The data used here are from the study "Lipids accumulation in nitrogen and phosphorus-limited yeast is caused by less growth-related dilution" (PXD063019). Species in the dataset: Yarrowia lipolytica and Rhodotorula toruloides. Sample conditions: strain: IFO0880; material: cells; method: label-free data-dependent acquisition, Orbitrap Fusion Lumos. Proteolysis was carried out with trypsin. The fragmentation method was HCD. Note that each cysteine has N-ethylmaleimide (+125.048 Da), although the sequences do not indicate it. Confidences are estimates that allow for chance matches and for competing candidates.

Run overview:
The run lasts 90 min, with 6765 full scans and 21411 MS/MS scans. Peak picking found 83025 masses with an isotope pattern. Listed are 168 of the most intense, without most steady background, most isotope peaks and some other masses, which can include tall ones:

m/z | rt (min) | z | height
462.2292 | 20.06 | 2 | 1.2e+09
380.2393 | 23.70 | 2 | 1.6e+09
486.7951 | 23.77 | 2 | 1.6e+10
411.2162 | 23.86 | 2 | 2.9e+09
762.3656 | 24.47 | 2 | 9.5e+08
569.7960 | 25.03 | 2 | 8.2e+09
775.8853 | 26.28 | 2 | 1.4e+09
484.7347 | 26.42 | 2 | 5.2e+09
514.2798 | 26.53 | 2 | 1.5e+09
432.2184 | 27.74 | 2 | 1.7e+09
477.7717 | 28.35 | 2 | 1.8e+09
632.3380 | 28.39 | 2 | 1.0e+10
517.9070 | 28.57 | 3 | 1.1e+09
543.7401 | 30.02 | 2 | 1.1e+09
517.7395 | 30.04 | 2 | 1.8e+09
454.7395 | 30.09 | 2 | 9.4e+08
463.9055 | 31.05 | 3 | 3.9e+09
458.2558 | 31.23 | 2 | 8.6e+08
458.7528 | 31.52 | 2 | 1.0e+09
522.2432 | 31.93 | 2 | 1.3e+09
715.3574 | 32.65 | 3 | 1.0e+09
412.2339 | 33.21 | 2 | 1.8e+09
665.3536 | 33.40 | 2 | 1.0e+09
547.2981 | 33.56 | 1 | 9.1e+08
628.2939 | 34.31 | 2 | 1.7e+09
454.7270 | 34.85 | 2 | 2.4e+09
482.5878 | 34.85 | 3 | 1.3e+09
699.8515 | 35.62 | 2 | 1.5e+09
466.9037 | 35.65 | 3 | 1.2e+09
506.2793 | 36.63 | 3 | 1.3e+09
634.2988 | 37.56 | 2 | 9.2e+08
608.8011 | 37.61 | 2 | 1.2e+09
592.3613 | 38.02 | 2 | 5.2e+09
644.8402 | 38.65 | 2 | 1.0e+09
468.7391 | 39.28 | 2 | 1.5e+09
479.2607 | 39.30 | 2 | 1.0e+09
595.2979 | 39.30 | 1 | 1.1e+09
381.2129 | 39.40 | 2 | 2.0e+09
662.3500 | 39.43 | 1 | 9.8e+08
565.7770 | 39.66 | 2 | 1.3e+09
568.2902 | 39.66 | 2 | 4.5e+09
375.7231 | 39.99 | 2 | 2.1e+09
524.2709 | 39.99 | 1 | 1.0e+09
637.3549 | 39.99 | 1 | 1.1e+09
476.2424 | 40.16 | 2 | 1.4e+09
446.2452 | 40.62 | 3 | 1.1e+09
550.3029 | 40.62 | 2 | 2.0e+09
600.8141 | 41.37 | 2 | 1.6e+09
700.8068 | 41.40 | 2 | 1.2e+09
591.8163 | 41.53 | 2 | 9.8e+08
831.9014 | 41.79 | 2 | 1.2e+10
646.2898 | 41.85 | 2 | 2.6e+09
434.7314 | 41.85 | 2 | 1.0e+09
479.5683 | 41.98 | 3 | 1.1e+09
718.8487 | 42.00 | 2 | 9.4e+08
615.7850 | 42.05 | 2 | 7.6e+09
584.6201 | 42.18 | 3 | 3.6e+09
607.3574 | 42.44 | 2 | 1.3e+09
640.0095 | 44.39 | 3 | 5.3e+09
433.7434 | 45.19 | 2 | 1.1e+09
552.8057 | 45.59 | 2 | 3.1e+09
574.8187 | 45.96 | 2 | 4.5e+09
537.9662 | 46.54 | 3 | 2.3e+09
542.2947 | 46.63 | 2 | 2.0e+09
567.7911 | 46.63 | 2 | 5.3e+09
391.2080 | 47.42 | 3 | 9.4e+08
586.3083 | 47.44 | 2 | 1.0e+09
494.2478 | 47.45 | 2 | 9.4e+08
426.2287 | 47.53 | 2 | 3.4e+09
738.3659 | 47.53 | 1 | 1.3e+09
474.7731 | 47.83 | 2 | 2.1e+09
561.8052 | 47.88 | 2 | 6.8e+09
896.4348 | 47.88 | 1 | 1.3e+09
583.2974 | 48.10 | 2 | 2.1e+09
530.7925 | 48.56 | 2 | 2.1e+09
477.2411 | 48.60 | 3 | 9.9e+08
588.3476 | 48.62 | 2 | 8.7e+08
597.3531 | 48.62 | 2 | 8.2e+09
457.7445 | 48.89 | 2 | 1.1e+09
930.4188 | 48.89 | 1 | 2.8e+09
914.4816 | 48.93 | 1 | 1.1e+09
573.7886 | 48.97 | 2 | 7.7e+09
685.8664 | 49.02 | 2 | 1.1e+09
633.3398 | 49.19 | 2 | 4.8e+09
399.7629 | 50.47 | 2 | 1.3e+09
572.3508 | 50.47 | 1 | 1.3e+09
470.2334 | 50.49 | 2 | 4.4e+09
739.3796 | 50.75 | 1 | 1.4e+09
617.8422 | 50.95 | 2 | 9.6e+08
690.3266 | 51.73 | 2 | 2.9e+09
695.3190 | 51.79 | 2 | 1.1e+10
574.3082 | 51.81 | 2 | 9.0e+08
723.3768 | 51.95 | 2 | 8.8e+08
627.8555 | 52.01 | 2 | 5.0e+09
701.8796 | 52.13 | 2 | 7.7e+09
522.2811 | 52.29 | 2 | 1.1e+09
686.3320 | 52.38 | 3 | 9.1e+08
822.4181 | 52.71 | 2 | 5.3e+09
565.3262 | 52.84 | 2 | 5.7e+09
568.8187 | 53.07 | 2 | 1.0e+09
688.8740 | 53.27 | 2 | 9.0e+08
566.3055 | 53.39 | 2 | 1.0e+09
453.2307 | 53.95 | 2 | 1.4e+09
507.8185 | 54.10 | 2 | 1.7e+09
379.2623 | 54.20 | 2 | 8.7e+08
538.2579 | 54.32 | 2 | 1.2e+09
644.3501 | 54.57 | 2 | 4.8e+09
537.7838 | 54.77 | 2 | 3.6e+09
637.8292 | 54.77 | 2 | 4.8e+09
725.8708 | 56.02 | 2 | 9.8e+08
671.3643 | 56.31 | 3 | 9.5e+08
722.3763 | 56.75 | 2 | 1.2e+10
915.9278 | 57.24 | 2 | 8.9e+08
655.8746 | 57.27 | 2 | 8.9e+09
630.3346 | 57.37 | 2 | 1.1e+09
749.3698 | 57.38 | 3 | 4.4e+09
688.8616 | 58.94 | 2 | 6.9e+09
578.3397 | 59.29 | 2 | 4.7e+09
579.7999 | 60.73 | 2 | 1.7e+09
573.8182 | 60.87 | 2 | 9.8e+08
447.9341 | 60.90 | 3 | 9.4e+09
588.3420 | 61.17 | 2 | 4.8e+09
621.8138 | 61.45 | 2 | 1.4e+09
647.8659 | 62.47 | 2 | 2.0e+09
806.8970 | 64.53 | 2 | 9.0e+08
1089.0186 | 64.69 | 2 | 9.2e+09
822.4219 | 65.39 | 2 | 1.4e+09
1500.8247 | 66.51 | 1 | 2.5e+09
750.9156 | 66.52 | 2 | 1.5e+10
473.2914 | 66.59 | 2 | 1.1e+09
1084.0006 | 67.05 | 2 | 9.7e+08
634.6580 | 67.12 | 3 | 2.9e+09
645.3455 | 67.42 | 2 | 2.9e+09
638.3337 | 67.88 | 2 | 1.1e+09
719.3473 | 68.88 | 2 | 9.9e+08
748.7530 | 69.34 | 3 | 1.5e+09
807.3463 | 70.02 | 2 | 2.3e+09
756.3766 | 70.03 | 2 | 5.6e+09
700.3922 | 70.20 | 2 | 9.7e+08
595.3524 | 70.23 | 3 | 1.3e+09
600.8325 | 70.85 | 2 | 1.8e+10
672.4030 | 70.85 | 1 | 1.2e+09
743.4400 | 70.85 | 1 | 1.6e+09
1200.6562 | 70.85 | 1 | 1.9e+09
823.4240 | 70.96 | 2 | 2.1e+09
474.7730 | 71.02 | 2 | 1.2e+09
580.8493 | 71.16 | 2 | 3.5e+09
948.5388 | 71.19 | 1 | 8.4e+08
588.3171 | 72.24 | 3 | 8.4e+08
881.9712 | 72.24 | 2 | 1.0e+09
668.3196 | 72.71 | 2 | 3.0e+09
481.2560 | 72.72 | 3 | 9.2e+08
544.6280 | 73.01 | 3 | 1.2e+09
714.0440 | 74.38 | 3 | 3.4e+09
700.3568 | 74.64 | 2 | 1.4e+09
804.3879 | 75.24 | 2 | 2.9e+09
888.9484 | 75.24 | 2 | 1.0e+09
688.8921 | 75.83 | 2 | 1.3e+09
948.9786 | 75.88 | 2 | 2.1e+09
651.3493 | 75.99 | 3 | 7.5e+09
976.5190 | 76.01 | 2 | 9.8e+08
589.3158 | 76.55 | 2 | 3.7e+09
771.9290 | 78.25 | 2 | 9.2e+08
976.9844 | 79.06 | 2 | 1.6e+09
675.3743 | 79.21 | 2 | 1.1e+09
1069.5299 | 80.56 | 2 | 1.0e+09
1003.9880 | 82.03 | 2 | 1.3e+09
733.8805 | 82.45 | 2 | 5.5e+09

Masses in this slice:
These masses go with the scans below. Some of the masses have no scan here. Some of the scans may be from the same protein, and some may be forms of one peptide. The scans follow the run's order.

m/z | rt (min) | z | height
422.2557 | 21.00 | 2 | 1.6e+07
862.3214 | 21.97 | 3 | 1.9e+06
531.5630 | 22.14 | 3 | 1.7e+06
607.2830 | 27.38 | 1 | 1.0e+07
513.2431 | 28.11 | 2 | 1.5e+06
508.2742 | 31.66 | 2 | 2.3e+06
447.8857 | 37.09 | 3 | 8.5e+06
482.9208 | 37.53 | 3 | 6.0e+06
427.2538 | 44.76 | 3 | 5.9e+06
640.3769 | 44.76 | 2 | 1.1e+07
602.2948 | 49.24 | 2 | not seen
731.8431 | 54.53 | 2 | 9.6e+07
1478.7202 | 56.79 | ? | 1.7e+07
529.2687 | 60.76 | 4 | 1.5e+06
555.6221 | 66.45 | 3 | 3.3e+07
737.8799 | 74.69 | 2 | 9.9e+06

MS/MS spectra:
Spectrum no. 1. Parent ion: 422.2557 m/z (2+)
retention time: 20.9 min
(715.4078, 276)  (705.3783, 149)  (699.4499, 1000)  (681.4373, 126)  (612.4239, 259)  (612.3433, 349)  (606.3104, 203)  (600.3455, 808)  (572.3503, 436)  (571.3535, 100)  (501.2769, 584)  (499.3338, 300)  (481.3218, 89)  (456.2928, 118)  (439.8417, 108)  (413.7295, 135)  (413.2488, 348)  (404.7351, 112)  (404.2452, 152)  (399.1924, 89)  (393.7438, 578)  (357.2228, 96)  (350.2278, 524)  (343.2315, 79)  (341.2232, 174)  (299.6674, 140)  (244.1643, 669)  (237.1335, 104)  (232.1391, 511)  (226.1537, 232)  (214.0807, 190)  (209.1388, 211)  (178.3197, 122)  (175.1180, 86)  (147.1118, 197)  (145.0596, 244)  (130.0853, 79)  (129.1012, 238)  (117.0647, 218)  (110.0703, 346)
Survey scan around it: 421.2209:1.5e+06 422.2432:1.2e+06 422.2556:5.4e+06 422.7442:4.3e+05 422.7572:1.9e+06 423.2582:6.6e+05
Interpreted peaks:
* 147.1118 = y1 +K
* 244.1643 = y2 +P
* 343.2315 = y3 +V
* 499.3338 = y4 +R
* 612.4239 = y5 +I
* 699.4499 = y6 +S
* 350.2278 = y6++
* 393.7438 = y7++ +S
* 145.0596 = b2 +GS
* 501.2769 = b5 +SIR
* 600.3455 = b6 +V
* 129.1012 = y1-H2O
* 130.0853 = y1-NH3
* 226.1537 = y2-H2O
* 481.3218 = y4-H2O
* 681.4373 = y6-H2O
* 341.2232 = y6-H2O++
* 214.0807 = b3-H2O
* 117.0647 = a2
* 572.3503 = a6
* 413.2488 = precursor-H2O++
* 357.2228 = internal SIR
* 456.2928 = internal SIRV
Sequences that fit:
  GSSIRVPK (prob. 99%)
Protein: Glutamine synthetase (RHTO0S_13e04434g, A0A061BC96)

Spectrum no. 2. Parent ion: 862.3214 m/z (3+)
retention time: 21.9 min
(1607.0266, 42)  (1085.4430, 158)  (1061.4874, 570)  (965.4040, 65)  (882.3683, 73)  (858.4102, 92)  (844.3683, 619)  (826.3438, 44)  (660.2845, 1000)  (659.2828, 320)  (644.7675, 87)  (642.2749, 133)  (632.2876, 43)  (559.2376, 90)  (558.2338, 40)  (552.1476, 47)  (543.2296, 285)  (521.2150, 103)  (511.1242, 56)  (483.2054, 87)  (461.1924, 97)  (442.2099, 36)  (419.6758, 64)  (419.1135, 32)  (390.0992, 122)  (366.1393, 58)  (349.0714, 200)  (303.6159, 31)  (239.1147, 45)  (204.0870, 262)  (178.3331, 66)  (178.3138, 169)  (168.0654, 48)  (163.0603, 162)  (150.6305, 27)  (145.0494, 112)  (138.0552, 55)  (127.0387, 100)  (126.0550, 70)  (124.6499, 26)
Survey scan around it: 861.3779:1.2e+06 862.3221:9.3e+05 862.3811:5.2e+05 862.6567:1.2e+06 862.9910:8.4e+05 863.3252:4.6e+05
Interpreted peaks: nothing assigned
Sequences that fit: no peptide assigned

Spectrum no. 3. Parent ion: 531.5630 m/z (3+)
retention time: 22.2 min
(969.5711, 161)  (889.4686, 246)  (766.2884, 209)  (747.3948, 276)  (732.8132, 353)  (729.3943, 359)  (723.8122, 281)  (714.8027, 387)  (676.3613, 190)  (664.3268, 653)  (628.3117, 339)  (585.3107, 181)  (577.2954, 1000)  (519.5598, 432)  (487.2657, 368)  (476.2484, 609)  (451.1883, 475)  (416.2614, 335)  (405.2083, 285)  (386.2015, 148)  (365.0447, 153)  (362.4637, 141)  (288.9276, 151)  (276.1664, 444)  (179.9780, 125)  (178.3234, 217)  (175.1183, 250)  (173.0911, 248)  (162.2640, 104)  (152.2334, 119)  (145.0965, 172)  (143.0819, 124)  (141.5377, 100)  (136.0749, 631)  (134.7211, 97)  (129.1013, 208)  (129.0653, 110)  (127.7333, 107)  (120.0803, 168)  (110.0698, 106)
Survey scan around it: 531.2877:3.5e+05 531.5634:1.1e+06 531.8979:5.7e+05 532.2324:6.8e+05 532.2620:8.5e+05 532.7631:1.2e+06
Interpreted peaks:
* 175.1183 = y1 +R
* 276.1664 = y2 +T
* 405.2083 = y3 +E
* 476.2484 = y4 +A
* 577.2954 = y5 +T
* 664.3268 = y6 +S
* 732.8132 = y12++
* 129.0653 = b2 +GA
* 766.2884 = b7
* 723.8122 = y12-H2O++
* 145.0965 = internal TA-CO
* 173.0911 = internal TA
* 110.0698 = imm H
* 136.0749 = imm Y
Sequences that fit:
  GAGCHTNYSTAETR (prob. 99%)
Protein: Glutamine synthetase (RHTO0S_13e04434g, A0A061BC96)

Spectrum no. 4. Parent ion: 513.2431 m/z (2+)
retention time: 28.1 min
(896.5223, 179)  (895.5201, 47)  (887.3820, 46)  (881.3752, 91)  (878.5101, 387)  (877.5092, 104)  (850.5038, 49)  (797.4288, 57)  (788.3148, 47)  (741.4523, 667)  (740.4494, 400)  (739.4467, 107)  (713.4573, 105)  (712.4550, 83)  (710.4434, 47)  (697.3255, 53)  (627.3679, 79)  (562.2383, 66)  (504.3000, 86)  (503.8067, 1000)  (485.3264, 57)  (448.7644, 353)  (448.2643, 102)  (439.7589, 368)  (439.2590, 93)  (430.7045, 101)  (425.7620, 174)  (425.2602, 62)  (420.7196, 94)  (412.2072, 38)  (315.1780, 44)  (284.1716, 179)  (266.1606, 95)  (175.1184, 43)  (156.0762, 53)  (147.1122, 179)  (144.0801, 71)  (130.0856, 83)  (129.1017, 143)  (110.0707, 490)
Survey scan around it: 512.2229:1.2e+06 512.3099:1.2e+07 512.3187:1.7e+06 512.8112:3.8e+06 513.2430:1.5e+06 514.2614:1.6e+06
Interpreted peaks:
* 562.2383 = b5
* 430.7045 = b8++ +IGQ
* 110.0707 = imm H
Sequences that fit:
  HETGHIGQF (prob. 25%)
Protein: Glutamine synthetase (RHTO0S_13e04434g, A0A061BC96), if the peptide is right

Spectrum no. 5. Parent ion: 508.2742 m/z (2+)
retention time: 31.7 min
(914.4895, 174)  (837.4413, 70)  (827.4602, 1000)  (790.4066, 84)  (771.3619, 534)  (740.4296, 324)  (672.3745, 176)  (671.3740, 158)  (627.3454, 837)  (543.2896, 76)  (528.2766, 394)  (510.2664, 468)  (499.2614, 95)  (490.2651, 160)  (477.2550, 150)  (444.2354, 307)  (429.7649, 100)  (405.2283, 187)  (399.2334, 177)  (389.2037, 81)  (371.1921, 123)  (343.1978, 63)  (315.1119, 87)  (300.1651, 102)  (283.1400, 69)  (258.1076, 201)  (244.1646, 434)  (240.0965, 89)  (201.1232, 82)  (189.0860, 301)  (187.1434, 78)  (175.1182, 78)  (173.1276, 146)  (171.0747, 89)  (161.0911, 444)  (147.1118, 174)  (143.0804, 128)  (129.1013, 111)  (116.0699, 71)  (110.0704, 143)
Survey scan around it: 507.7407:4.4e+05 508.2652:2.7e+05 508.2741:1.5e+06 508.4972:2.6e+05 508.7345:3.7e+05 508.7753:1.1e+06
Interpreted peaks:
* 147.1118 = y1 +K
* 300.1651 = y2 +H[Oxidation]
* 399.2334 = y3 +V
* 528.2766 = y4 +E
* 627.3454 = y5 +V
* 740.4296 = y6 +L
* 827.4602 = y7 +S
* 914.4895 = y8 +S
* 189.0860 = b2 +TS
* 389.2037 = b4 +SL
* 129.1013 = y1-H2O
* 283.1400 = y2-NH3
* 510.2664 = y4-H2O
* 405.2283 = y7-H2O++
* 171.0747 = b2-H2O
* 258.1076 = b3-H2O
* 371.1921 = b4-H2O
* 161.0911 = a2
* 499.2614 = precursor-H2O++
* 173.1276 = internal SL-CO
* 201.1232 = internal SL
* 110.0704 = imm H
Sequences that fit:
  TSSLVEVH[Oxidation]K (prob. 90%)
Protein: BY PROTMAP: gi|472588334|gb|EMS25806.1| lupus La protein [Rhodosporidium toruloides NP11] gi|647396121|emb|CDR38144.1| RHTO0S03e04522g1_1 [Rhodosporidium toruloides] (FGENESH: predicted gene_1.683, A0A0K3C894)

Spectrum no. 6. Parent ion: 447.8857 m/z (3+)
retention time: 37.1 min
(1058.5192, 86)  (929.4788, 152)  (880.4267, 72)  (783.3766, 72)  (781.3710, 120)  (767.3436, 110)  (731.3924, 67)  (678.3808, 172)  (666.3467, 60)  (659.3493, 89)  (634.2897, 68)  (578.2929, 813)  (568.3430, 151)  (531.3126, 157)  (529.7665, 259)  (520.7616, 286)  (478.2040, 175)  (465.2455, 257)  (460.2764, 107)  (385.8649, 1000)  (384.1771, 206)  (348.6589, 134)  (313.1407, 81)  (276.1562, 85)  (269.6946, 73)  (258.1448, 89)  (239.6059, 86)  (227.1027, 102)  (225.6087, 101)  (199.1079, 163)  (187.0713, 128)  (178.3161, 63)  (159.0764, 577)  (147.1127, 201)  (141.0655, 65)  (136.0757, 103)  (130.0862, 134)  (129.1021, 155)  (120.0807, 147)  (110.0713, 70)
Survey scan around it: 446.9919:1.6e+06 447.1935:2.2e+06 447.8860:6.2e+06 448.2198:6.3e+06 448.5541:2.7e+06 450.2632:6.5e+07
Interpreted peaks: nothing assigned
Sequences that fit: unassigned

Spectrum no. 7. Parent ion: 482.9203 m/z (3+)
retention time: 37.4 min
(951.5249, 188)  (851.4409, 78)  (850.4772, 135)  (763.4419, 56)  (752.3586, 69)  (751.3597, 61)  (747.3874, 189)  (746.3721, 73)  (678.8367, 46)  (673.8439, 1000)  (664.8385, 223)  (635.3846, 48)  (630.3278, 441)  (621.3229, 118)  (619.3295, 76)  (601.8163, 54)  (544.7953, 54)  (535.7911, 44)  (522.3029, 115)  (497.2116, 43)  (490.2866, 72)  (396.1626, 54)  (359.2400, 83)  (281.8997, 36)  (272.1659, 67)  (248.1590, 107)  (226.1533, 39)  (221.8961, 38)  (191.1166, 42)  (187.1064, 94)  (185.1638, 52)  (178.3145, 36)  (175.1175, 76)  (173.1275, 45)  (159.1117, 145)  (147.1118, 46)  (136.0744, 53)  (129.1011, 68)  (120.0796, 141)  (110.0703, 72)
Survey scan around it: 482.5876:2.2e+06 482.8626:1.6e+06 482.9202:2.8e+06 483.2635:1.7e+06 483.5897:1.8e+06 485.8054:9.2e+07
Interpreted peaks:
* 147.1118 = y1 +K
* 248.1590 = y2 +T
* 490.2866 = y4 +LE
* 619.3295 = y5 +E
* 747.3874 = y7 +GA
* 226.1533 = b2 +PK
* 129.1011 = y1-H2O
* 120.0796 = imm F
Sequences that fit:
  PKPTFEGAELETK (prob. 90%)
Protein: BY PROTMAP: gi|472588334|gb|EMS25806.1| lupus La protein [Rhodosporidium toruloides NP11] gi|647396121|emb|CDR38144.1| RHTO0S03e04522g1_1 [Rhodosporidium toruloides] (FGENESH: predicted gene_1.683, A0A0K3C894)
Probably co-isolated: VSGGGHTSQLYALR, charge 3, m/z 482.59; its peaks: y1 175.1175, b2 187.1064, y3 359.2400, y4 522.3029, y5 635.3846, y6 763.4419, y7 850.4772, y8 951.5249

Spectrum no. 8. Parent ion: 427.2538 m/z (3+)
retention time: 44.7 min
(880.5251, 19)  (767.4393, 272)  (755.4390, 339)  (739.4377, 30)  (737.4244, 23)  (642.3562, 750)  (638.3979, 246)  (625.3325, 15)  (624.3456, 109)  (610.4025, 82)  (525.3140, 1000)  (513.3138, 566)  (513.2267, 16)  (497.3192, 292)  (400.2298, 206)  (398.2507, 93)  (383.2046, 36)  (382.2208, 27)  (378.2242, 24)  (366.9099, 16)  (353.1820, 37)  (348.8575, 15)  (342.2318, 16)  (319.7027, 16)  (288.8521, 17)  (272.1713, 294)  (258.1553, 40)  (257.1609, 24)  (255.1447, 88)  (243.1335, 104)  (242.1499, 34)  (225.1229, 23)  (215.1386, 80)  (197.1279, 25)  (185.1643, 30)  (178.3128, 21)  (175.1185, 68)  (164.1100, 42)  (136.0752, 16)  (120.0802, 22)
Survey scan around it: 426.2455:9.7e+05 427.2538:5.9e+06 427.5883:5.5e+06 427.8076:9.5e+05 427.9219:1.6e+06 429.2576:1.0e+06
Interpreted peaks:
* 175.1185 = y1 +R
* 272.1713 = y2 +P
* 400.2298 = y3 +Q
* 513.3138 = y4 +L
* 257.1609 = y4++
* 642.3562 = y5 +E
* 755.4390 = y6 +L
* 378.2242 = y6++
* 258.1553 = b2 +RT
* 525.3140 = b5 +PAV
* 638.3979 = b6 +L
* 319.7027 = b6++
* 767.4393 = b7 +E
* 880.5251 = b8 +L
* 255.1447 = y2-NH3
* 382.2208 = y3-H2O
* 383.2046 = y3-NH3
* 624.3456 = y5-H2O
* 625.3325 = y5-NH3
* 737.4244 = y6-H2O
* 497.3192 = a5
* 610.4025 = a6
* 215.1386 = internal LE-CO
* 225.1229 = internal LE-H2O
* 242.1499 = internal LQ
* 243.1335 = internal LE
Sequences that fit:
  RTPAVLELQPR (prob. 99%)
Protein: Dolichyl-diphosphooligosaccharide--protein glycosyltransferase subunit 1 (FGENESH: predicted gene_3.69, A0A0K3CAT3)

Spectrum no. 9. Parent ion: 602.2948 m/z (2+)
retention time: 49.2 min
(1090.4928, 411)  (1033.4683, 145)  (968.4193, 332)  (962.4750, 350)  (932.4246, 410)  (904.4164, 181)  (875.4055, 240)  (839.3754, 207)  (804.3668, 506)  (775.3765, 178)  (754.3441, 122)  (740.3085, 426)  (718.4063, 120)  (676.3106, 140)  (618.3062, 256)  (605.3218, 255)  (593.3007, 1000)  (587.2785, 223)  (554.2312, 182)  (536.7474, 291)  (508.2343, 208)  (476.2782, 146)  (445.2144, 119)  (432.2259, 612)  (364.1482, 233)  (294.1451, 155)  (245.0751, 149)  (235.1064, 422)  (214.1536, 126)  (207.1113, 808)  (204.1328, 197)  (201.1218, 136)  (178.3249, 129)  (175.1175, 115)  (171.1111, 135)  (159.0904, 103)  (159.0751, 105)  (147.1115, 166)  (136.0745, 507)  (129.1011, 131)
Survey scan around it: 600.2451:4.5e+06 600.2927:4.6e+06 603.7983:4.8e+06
Interpreted peaks:
* 147.1115 = y1 +K
* 204.1328 = y2 +G
* 432.2259 = y4 +PM
* 618.3062 = y5 +W
* 804.3668 = y7 +GE
* 875.4055 = y8 +A
* 932.4246 = y9 +G
* 1033.4683 = y10 +T
* 1090.4928 = y11 +G
* 171.1111 = b2 +LG
* 129.1011 = y1-H2O
* 508.2343 = y10-H2O++
* 536.7474 = y11-H2O++
* 754.3441 = b8-H2O
* 159.0751 = internal GT
* 159.0904 = imm W
Sequences that fit:
  LGTGAGEWPMGK (prob. 99%)
Protein: BY PROTMAP: gi|472588334|gb|EMS25806.1| lupus La protein [Rhodosporidium toruloides NP11] gi|647396121|emb|CDR38144.1| RHTO0S03e04522g1_1 [Rhodosporidium toruloides] (FGENESH: predicted gene_1.683, A0A0K3C894) (or a close relative)
Probably co-isolated: QIDELETSLR, charge 2, m/z 602.31; its peaks: y1 175.1175, y4 476.2782, y5 605.3218, y6 718.4063, y8 962.4750

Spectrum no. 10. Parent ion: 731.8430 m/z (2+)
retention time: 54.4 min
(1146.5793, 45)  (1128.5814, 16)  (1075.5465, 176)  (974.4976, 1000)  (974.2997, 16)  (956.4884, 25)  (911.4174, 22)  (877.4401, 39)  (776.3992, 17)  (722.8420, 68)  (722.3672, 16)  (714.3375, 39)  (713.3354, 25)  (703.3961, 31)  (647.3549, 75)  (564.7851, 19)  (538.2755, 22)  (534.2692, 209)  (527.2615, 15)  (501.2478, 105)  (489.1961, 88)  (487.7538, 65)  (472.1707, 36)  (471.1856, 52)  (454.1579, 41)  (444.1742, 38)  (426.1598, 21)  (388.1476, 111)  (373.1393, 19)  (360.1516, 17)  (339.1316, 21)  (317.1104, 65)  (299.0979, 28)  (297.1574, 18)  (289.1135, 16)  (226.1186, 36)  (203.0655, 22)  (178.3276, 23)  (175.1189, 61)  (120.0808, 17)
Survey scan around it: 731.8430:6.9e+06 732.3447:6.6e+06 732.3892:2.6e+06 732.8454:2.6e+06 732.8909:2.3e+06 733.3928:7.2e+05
Interpreted peaks:
* 175.1189 = y1 +R
* 534.2692 = y4 +PFD
* 647.3549 = y5 +I
* 776.3992 = y6 +E
* 877.4401 = y7 +T
* 974.4976 = y8 +P
* 487.7538 = y8++
* 1075.5465 = y9 +T
* 538.2755 = y9++
* 1146.5793 = y10 +A
* 203.0655 = b2 +DS
* 317.1104 = b3 +N
* 388.1476 = b4 +A
* 489.1961 = b5 +T
* 956.4884 = y8-H2O
* 1128.5814 = y10-H2O
* 564.7851 = y10-H2O++
* 299.0979 = b3-H2O
* 471.1856 = b5-H2O
* 472.1707 = b5-NH3
* 911.4174 = b9-H2O
* 289.1135 = a3
* 360.1516 = a4
* 722.8420 = precursor-H2O++
* 120.0808 = imm F
Sequences that fit:
  DSNATPTEIPFDR (prob. 99%)
Protein: FAD dependent oxidoreductase (FGENESH: predicted gene_5.39, A0A0K3CCI9)

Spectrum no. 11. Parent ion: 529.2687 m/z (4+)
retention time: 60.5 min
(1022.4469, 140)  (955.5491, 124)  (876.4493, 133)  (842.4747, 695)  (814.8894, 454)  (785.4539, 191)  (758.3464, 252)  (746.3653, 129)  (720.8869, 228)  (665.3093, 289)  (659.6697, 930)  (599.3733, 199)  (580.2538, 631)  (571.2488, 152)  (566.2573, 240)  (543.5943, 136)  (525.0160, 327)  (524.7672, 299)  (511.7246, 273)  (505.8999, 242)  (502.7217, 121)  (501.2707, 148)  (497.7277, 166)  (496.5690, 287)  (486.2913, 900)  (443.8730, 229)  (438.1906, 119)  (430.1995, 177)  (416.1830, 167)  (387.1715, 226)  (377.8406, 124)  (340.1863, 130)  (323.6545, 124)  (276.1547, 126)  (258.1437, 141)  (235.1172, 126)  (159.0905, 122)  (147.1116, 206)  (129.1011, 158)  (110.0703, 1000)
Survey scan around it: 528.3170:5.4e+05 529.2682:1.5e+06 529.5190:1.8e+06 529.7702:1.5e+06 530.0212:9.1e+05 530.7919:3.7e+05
Interpreted peaks:
* 147.1116 = y1 +K
* 276.1547 = y2 +E
* 486.2913 = y4 +PL
* 599.3733 = y5 +L
* 785.4539 = y6 +W
* 842.4747 = y7 +G
* 720.8869 = y12++
* 876.4493 = y15++ +SSH
* 659.6697 = y17+++ +PQ
* 235.1172 = b2 +HP
* 438.1906 = b8++
* 1022.4469 = b9 +F
* 511.7246 = b9++
* 580.2538 = b10++ +H
* 387.1715 = b10+++
* 665.3093 = b12++ +LG
* 443.8730 = b12+++
* 758.3464 = b13++ +W
* 505.8999 = b13+++
* 814.8894 = b14++ +L
* 543.5943 = b14+++
* 129.1011 = y1-H2O
* 258.1437 = y2-H2O
* 502.7217 = b9-H2O++
* 571.2488 = b10-H2O++
* 524.7672 = precursor-H2O++++
* 525.0160 = precursor-NH3++++
* 340.1863 = internal PLE
* 110.0703 = imm H
* 159.0905 = imm W
Sequences that fit:
  HPQSSHNSFHLGWLPLEK (prob. 99%)
Protein: BY PROTMAP: gi|472588334|gb|EMS25806.1| lupus La protein [Rhodosporidium toruloides NP11] gi|647396121|emb|CDR38144.1| RHTO0S03e04522g1_1 [Rhodosporidium toruloides] (FGENESH: predicted gene_1.683, A0A0K3C894)

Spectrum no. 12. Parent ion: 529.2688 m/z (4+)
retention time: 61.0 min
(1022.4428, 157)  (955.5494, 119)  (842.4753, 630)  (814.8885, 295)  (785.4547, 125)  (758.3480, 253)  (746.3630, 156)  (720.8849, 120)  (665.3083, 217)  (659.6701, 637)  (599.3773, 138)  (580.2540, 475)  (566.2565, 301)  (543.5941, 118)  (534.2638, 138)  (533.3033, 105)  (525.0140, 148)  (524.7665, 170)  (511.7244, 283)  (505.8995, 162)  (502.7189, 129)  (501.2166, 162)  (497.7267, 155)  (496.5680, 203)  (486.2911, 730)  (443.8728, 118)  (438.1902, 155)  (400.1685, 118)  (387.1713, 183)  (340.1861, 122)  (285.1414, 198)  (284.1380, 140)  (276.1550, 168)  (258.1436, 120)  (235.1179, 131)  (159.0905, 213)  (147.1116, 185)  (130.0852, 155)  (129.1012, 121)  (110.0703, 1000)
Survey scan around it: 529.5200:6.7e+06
Same precursor as scan 11 and at about the same time. The peaks in common include scan 11's y1, y2, y4, y5, y6, y7, y12++ and y17+++.
Interpreted peaks:
* 147.1116 = y1 +K
* 276.1550 = y2 +E
* 486.2911 = y4 +PL
* 599.3773 = y5 +L
* 785.4547 = y6 +W
* 842.4753 = y7 +G
* 720.8849 = y12++
* 659.6701 = y17+++
* 235.1179 = b2 +HP
* 438.1902 = b8++
* 1022.4428 = b9 +F
* 511.7244 = b9++
* 580.2540 = b10++ +H
* 387.1713 = b10+++
* 665.3083 = b12++ +LG
* 443.8728 = b12+++
* 758.3480 = b13++ +W
* 505.8995 = b13+++
* 814.8885 = b14++ +L
* 543.5941 = b14+++
* 129.1012 = y1-H2O
* 130.0852 = y1-NH3
* 258.1436 = y2-H2O
* 502.7189 = b9-H2O++
* 524.7665 = precursor-H2O++++
* 525.0140 = precursor-NH3++++
* 340.1861 = internal PLE
* 110.0703 = imm H
* 159.0905 = imm W
Sequences that fit:
  HPQSSHNSFHLGWLPLEK (prob. 99%)
Protein: BY PROTMAP: gi|472588334|gb|EMS25806.1| lupus La protein [Rhodosporidium toruloides NP11] gi|647396121|emb|CDR38144.1| RHTO0S03e04522g1_1 [Rhodosporidium toruloides] (FGENESH: predicted gene_1.683, A0A0K3C894)

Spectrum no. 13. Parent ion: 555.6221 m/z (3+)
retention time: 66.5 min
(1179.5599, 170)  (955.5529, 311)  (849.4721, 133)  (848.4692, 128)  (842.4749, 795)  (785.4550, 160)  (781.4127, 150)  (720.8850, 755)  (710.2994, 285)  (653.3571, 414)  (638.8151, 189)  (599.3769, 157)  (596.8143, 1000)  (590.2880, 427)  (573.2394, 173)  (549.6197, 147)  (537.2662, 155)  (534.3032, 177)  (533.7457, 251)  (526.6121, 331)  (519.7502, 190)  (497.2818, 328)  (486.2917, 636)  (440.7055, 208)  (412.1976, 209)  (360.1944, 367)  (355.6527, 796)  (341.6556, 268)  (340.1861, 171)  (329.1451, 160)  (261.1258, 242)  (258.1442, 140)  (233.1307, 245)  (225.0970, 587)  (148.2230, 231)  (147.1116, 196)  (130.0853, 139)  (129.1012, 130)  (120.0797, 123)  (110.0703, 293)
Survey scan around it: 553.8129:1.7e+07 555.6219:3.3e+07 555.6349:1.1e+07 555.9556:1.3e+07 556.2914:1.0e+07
Against scan 11, this peptide measures about 449.20 Da lighter. The peaks in common include scan 11's y1, y4, y5, y6, y7 and y12++. Shifted by that mass, divided by the ion's charge: scan 11's b9 to 573.2394 (b5 here), b10++ to 355.6527 (b6++ here), b12++ to 440.7055 (b8++ here), b13++ to 533.7457 (b9++ here), b14++ to 590.2880 (b10++ here).
Interpreted peaks:
* 147.1116 = y1 +K
* 486.2917 = y4 +PLE
* 599.3769 = y5 +L
* 785.4550 = y6 +W
* 842.4749 = y7 +G
* 955.5529 = y8 +L
* 720.8850 = y12++
* 526.6121 = y13+++ +H
* 225.0970 = b2 +SH
* 573.2394 = b5 +NSF
* 710.2994 = b6 +H
* 355.6527 = b6++
* 412.1976 = b7++ +L
* 440.7055 = b8++ +G
* 533.7457 = b9++ +W
* 1179.5599 = b10 +L
* 590.2880 = b10++
* 638.8151 = b11++ +P
* 129.1012 = y1-H2O
* 130.0853 = y1-NH3
* 258.1442 = y2-H2O
* 549.6197 = precursor-H2O+++
* 340.1861 = internal PLE
* 110.0703 = imm H
* 120.0797 = imm F
Sequences that fit:
  SHNSFHLGWLPLEK (prob. 99%)
Protein: BY PROTMAP: gi|472588334|gb|EMS25806.1| lupus La protein [Rhodosporidium toruloides NP11] gi|647396121|emb|CDR38144.1| RHTO0S03e04522g1_1 [Rhodosporidium toruloides] (FGENESH: predicted gene_1.683, A0A0K3C894)

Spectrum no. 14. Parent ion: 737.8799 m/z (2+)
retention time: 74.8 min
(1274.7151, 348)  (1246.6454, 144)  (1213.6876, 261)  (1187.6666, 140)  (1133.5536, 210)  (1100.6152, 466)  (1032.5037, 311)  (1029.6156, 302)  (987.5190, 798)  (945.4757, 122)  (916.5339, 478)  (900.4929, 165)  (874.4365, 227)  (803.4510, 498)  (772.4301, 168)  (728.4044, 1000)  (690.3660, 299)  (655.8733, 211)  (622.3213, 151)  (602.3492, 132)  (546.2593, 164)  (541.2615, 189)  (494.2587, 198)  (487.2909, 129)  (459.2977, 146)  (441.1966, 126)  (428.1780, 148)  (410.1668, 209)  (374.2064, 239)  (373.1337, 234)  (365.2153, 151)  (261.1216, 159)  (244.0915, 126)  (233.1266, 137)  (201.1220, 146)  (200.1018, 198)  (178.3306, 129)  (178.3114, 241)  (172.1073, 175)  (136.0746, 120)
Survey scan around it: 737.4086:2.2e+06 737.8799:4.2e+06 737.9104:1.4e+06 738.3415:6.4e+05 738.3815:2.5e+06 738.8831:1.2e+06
Interpreted peaks:
* 874.4365 = y7
* 945.4757 = y8 +A
* 1032.5037 = y9 +S
* 1133.5536 = y10 +T
* 1246.6454 = y11 +L
* 201.1220 = a2
Sequences that fit:
  EVLTSAWEAALER (prob. 85%)
Protein: DIL domain-domain containing protein (AAT19DRAFT_13806, A0A2T0A9U9)
Probably co-isolated: QASSALLLSVDELK, charge 2, m/z 737.41; its peaks: b2 200.1018, y6 690.3660, y7 803.4510, y8 916.5339, y9 1029.6156, y12 1274.7151

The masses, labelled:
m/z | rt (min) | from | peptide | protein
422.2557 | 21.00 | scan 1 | GSSIRVPK | Glutamine synthetase (A0A061BC96)
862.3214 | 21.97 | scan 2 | unknown | -
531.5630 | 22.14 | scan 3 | GAGCHTNYSTAETR | Glutamine synthetase (A0A061BC96)
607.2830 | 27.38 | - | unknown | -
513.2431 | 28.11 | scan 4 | HETGHIGQF (only a guess) | Glutamine synthetase (A0A061BC96), if the peptide is right
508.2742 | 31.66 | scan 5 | TSSLVEVH[Oxidation]K | BY PROTMAP: gi|472588334|gb|EMS25806.1| lupus La protein [Rhodosporidium toruloides NP11] gi|647396121|emb|CDR38144.1| RHTO0S03e04522g1_1 [Rhodosporidium toruloides] (A0A0K3C894)
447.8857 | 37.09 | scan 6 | unknown | -
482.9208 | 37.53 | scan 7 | PKPTFEGAELETK | BY PROTMAP: gi|472588334|gb|EMS25806.1| lupus La protein [Rhodosporidium toruloides NP11] gi|647396121|emb|CDR38144.1| RHTO0S03e04522g1_1 [Rhodosporidium toruloides] (A0A0K3C894)
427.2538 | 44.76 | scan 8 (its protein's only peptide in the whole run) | RTPAVLELQPR | Dolichyl-diphosphooligosaccharide--protein glycosyltransferase subunit 1 (A0A0K3CAT3) (rests on one peptide)
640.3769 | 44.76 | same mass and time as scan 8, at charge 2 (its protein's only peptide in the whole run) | RTPAVLELQPR | Dolichyl-diphosphooligosaccharide--protein glycosyltransferase subunit 1 (A0A0K3CAT3) (rests on one peptide)
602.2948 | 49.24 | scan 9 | LGTGAGEWPMGK | BY PROTMAP: gi|472588334|gb|EMS25806.1| lupus La protein [Rhodosporidium toruloides NP11] gi|647396121|emb|CDR38144.1| RHTO0S03e04522g1_1 [Rhodosporidium toruloides] (A0A0K3C894) (or a close relative)
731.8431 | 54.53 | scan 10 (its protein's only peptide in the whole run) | DSNATPTEIPFDR | FAD dependent oxidoreductase (A0A0K3CCI9) (rests on one peptide)
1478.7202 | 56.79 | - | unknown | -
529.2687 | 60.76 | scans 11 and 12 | HPQSSHNSFHLGWLPLEK | BY PROTMAP: gi|472588334|gb|EMS25806.1| lupus La protein [Rhodosporidium toruloides NP11] gi|647396121|emb|CDR38144.1| RHTO0S03e04522g1_1 [Rhodosporidium toruloides] (A0A0K3C894)
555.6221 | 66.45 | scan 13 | SHNSFHLGWLPLEK | BY PROTMAP: gi|472588334|gb|EMS25806.1| lupus La protein [Rhodosporidium toruloides NP11] gi|647396121|emb|CDR38144.1| RHTO0S03e04522g1_1 [Rhodosporidium toruloides] (A0A0K3C894)
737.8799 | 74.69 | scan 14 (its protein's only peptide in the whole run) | EVLTSAWEAALER | DIL domain-domain containing protein (A0A2T0A9U9) (rests on one peptide)

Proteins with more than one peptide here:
- Scans 1 and 3: 2 peptides of Glutamine synthetase (RHTO0S_13e04434g, A0A061BC96). These scans cover residues 250-263 and 317-324 of its 360 residues. Scan 4 may belong here too.
- Scans 5, 7, 9, 11, 12 and 13: 5 peptides of BY PROTMAP: gi|472588334|gb|EMS25806.1| lupus La protein [Rhodosporidium toruloides NP11] gi|647396121|emb|CDR38144.1| RHTO0S03e04522g1_1 [Rhodosporidium toruloides] (FGENESH: predicted gene_1.683, A0A0K3C894). These scans cover residues 61-78, 108-116, 237-249 and 359-370 of its 565 residues. 1 of the peptides could also come from a close relative.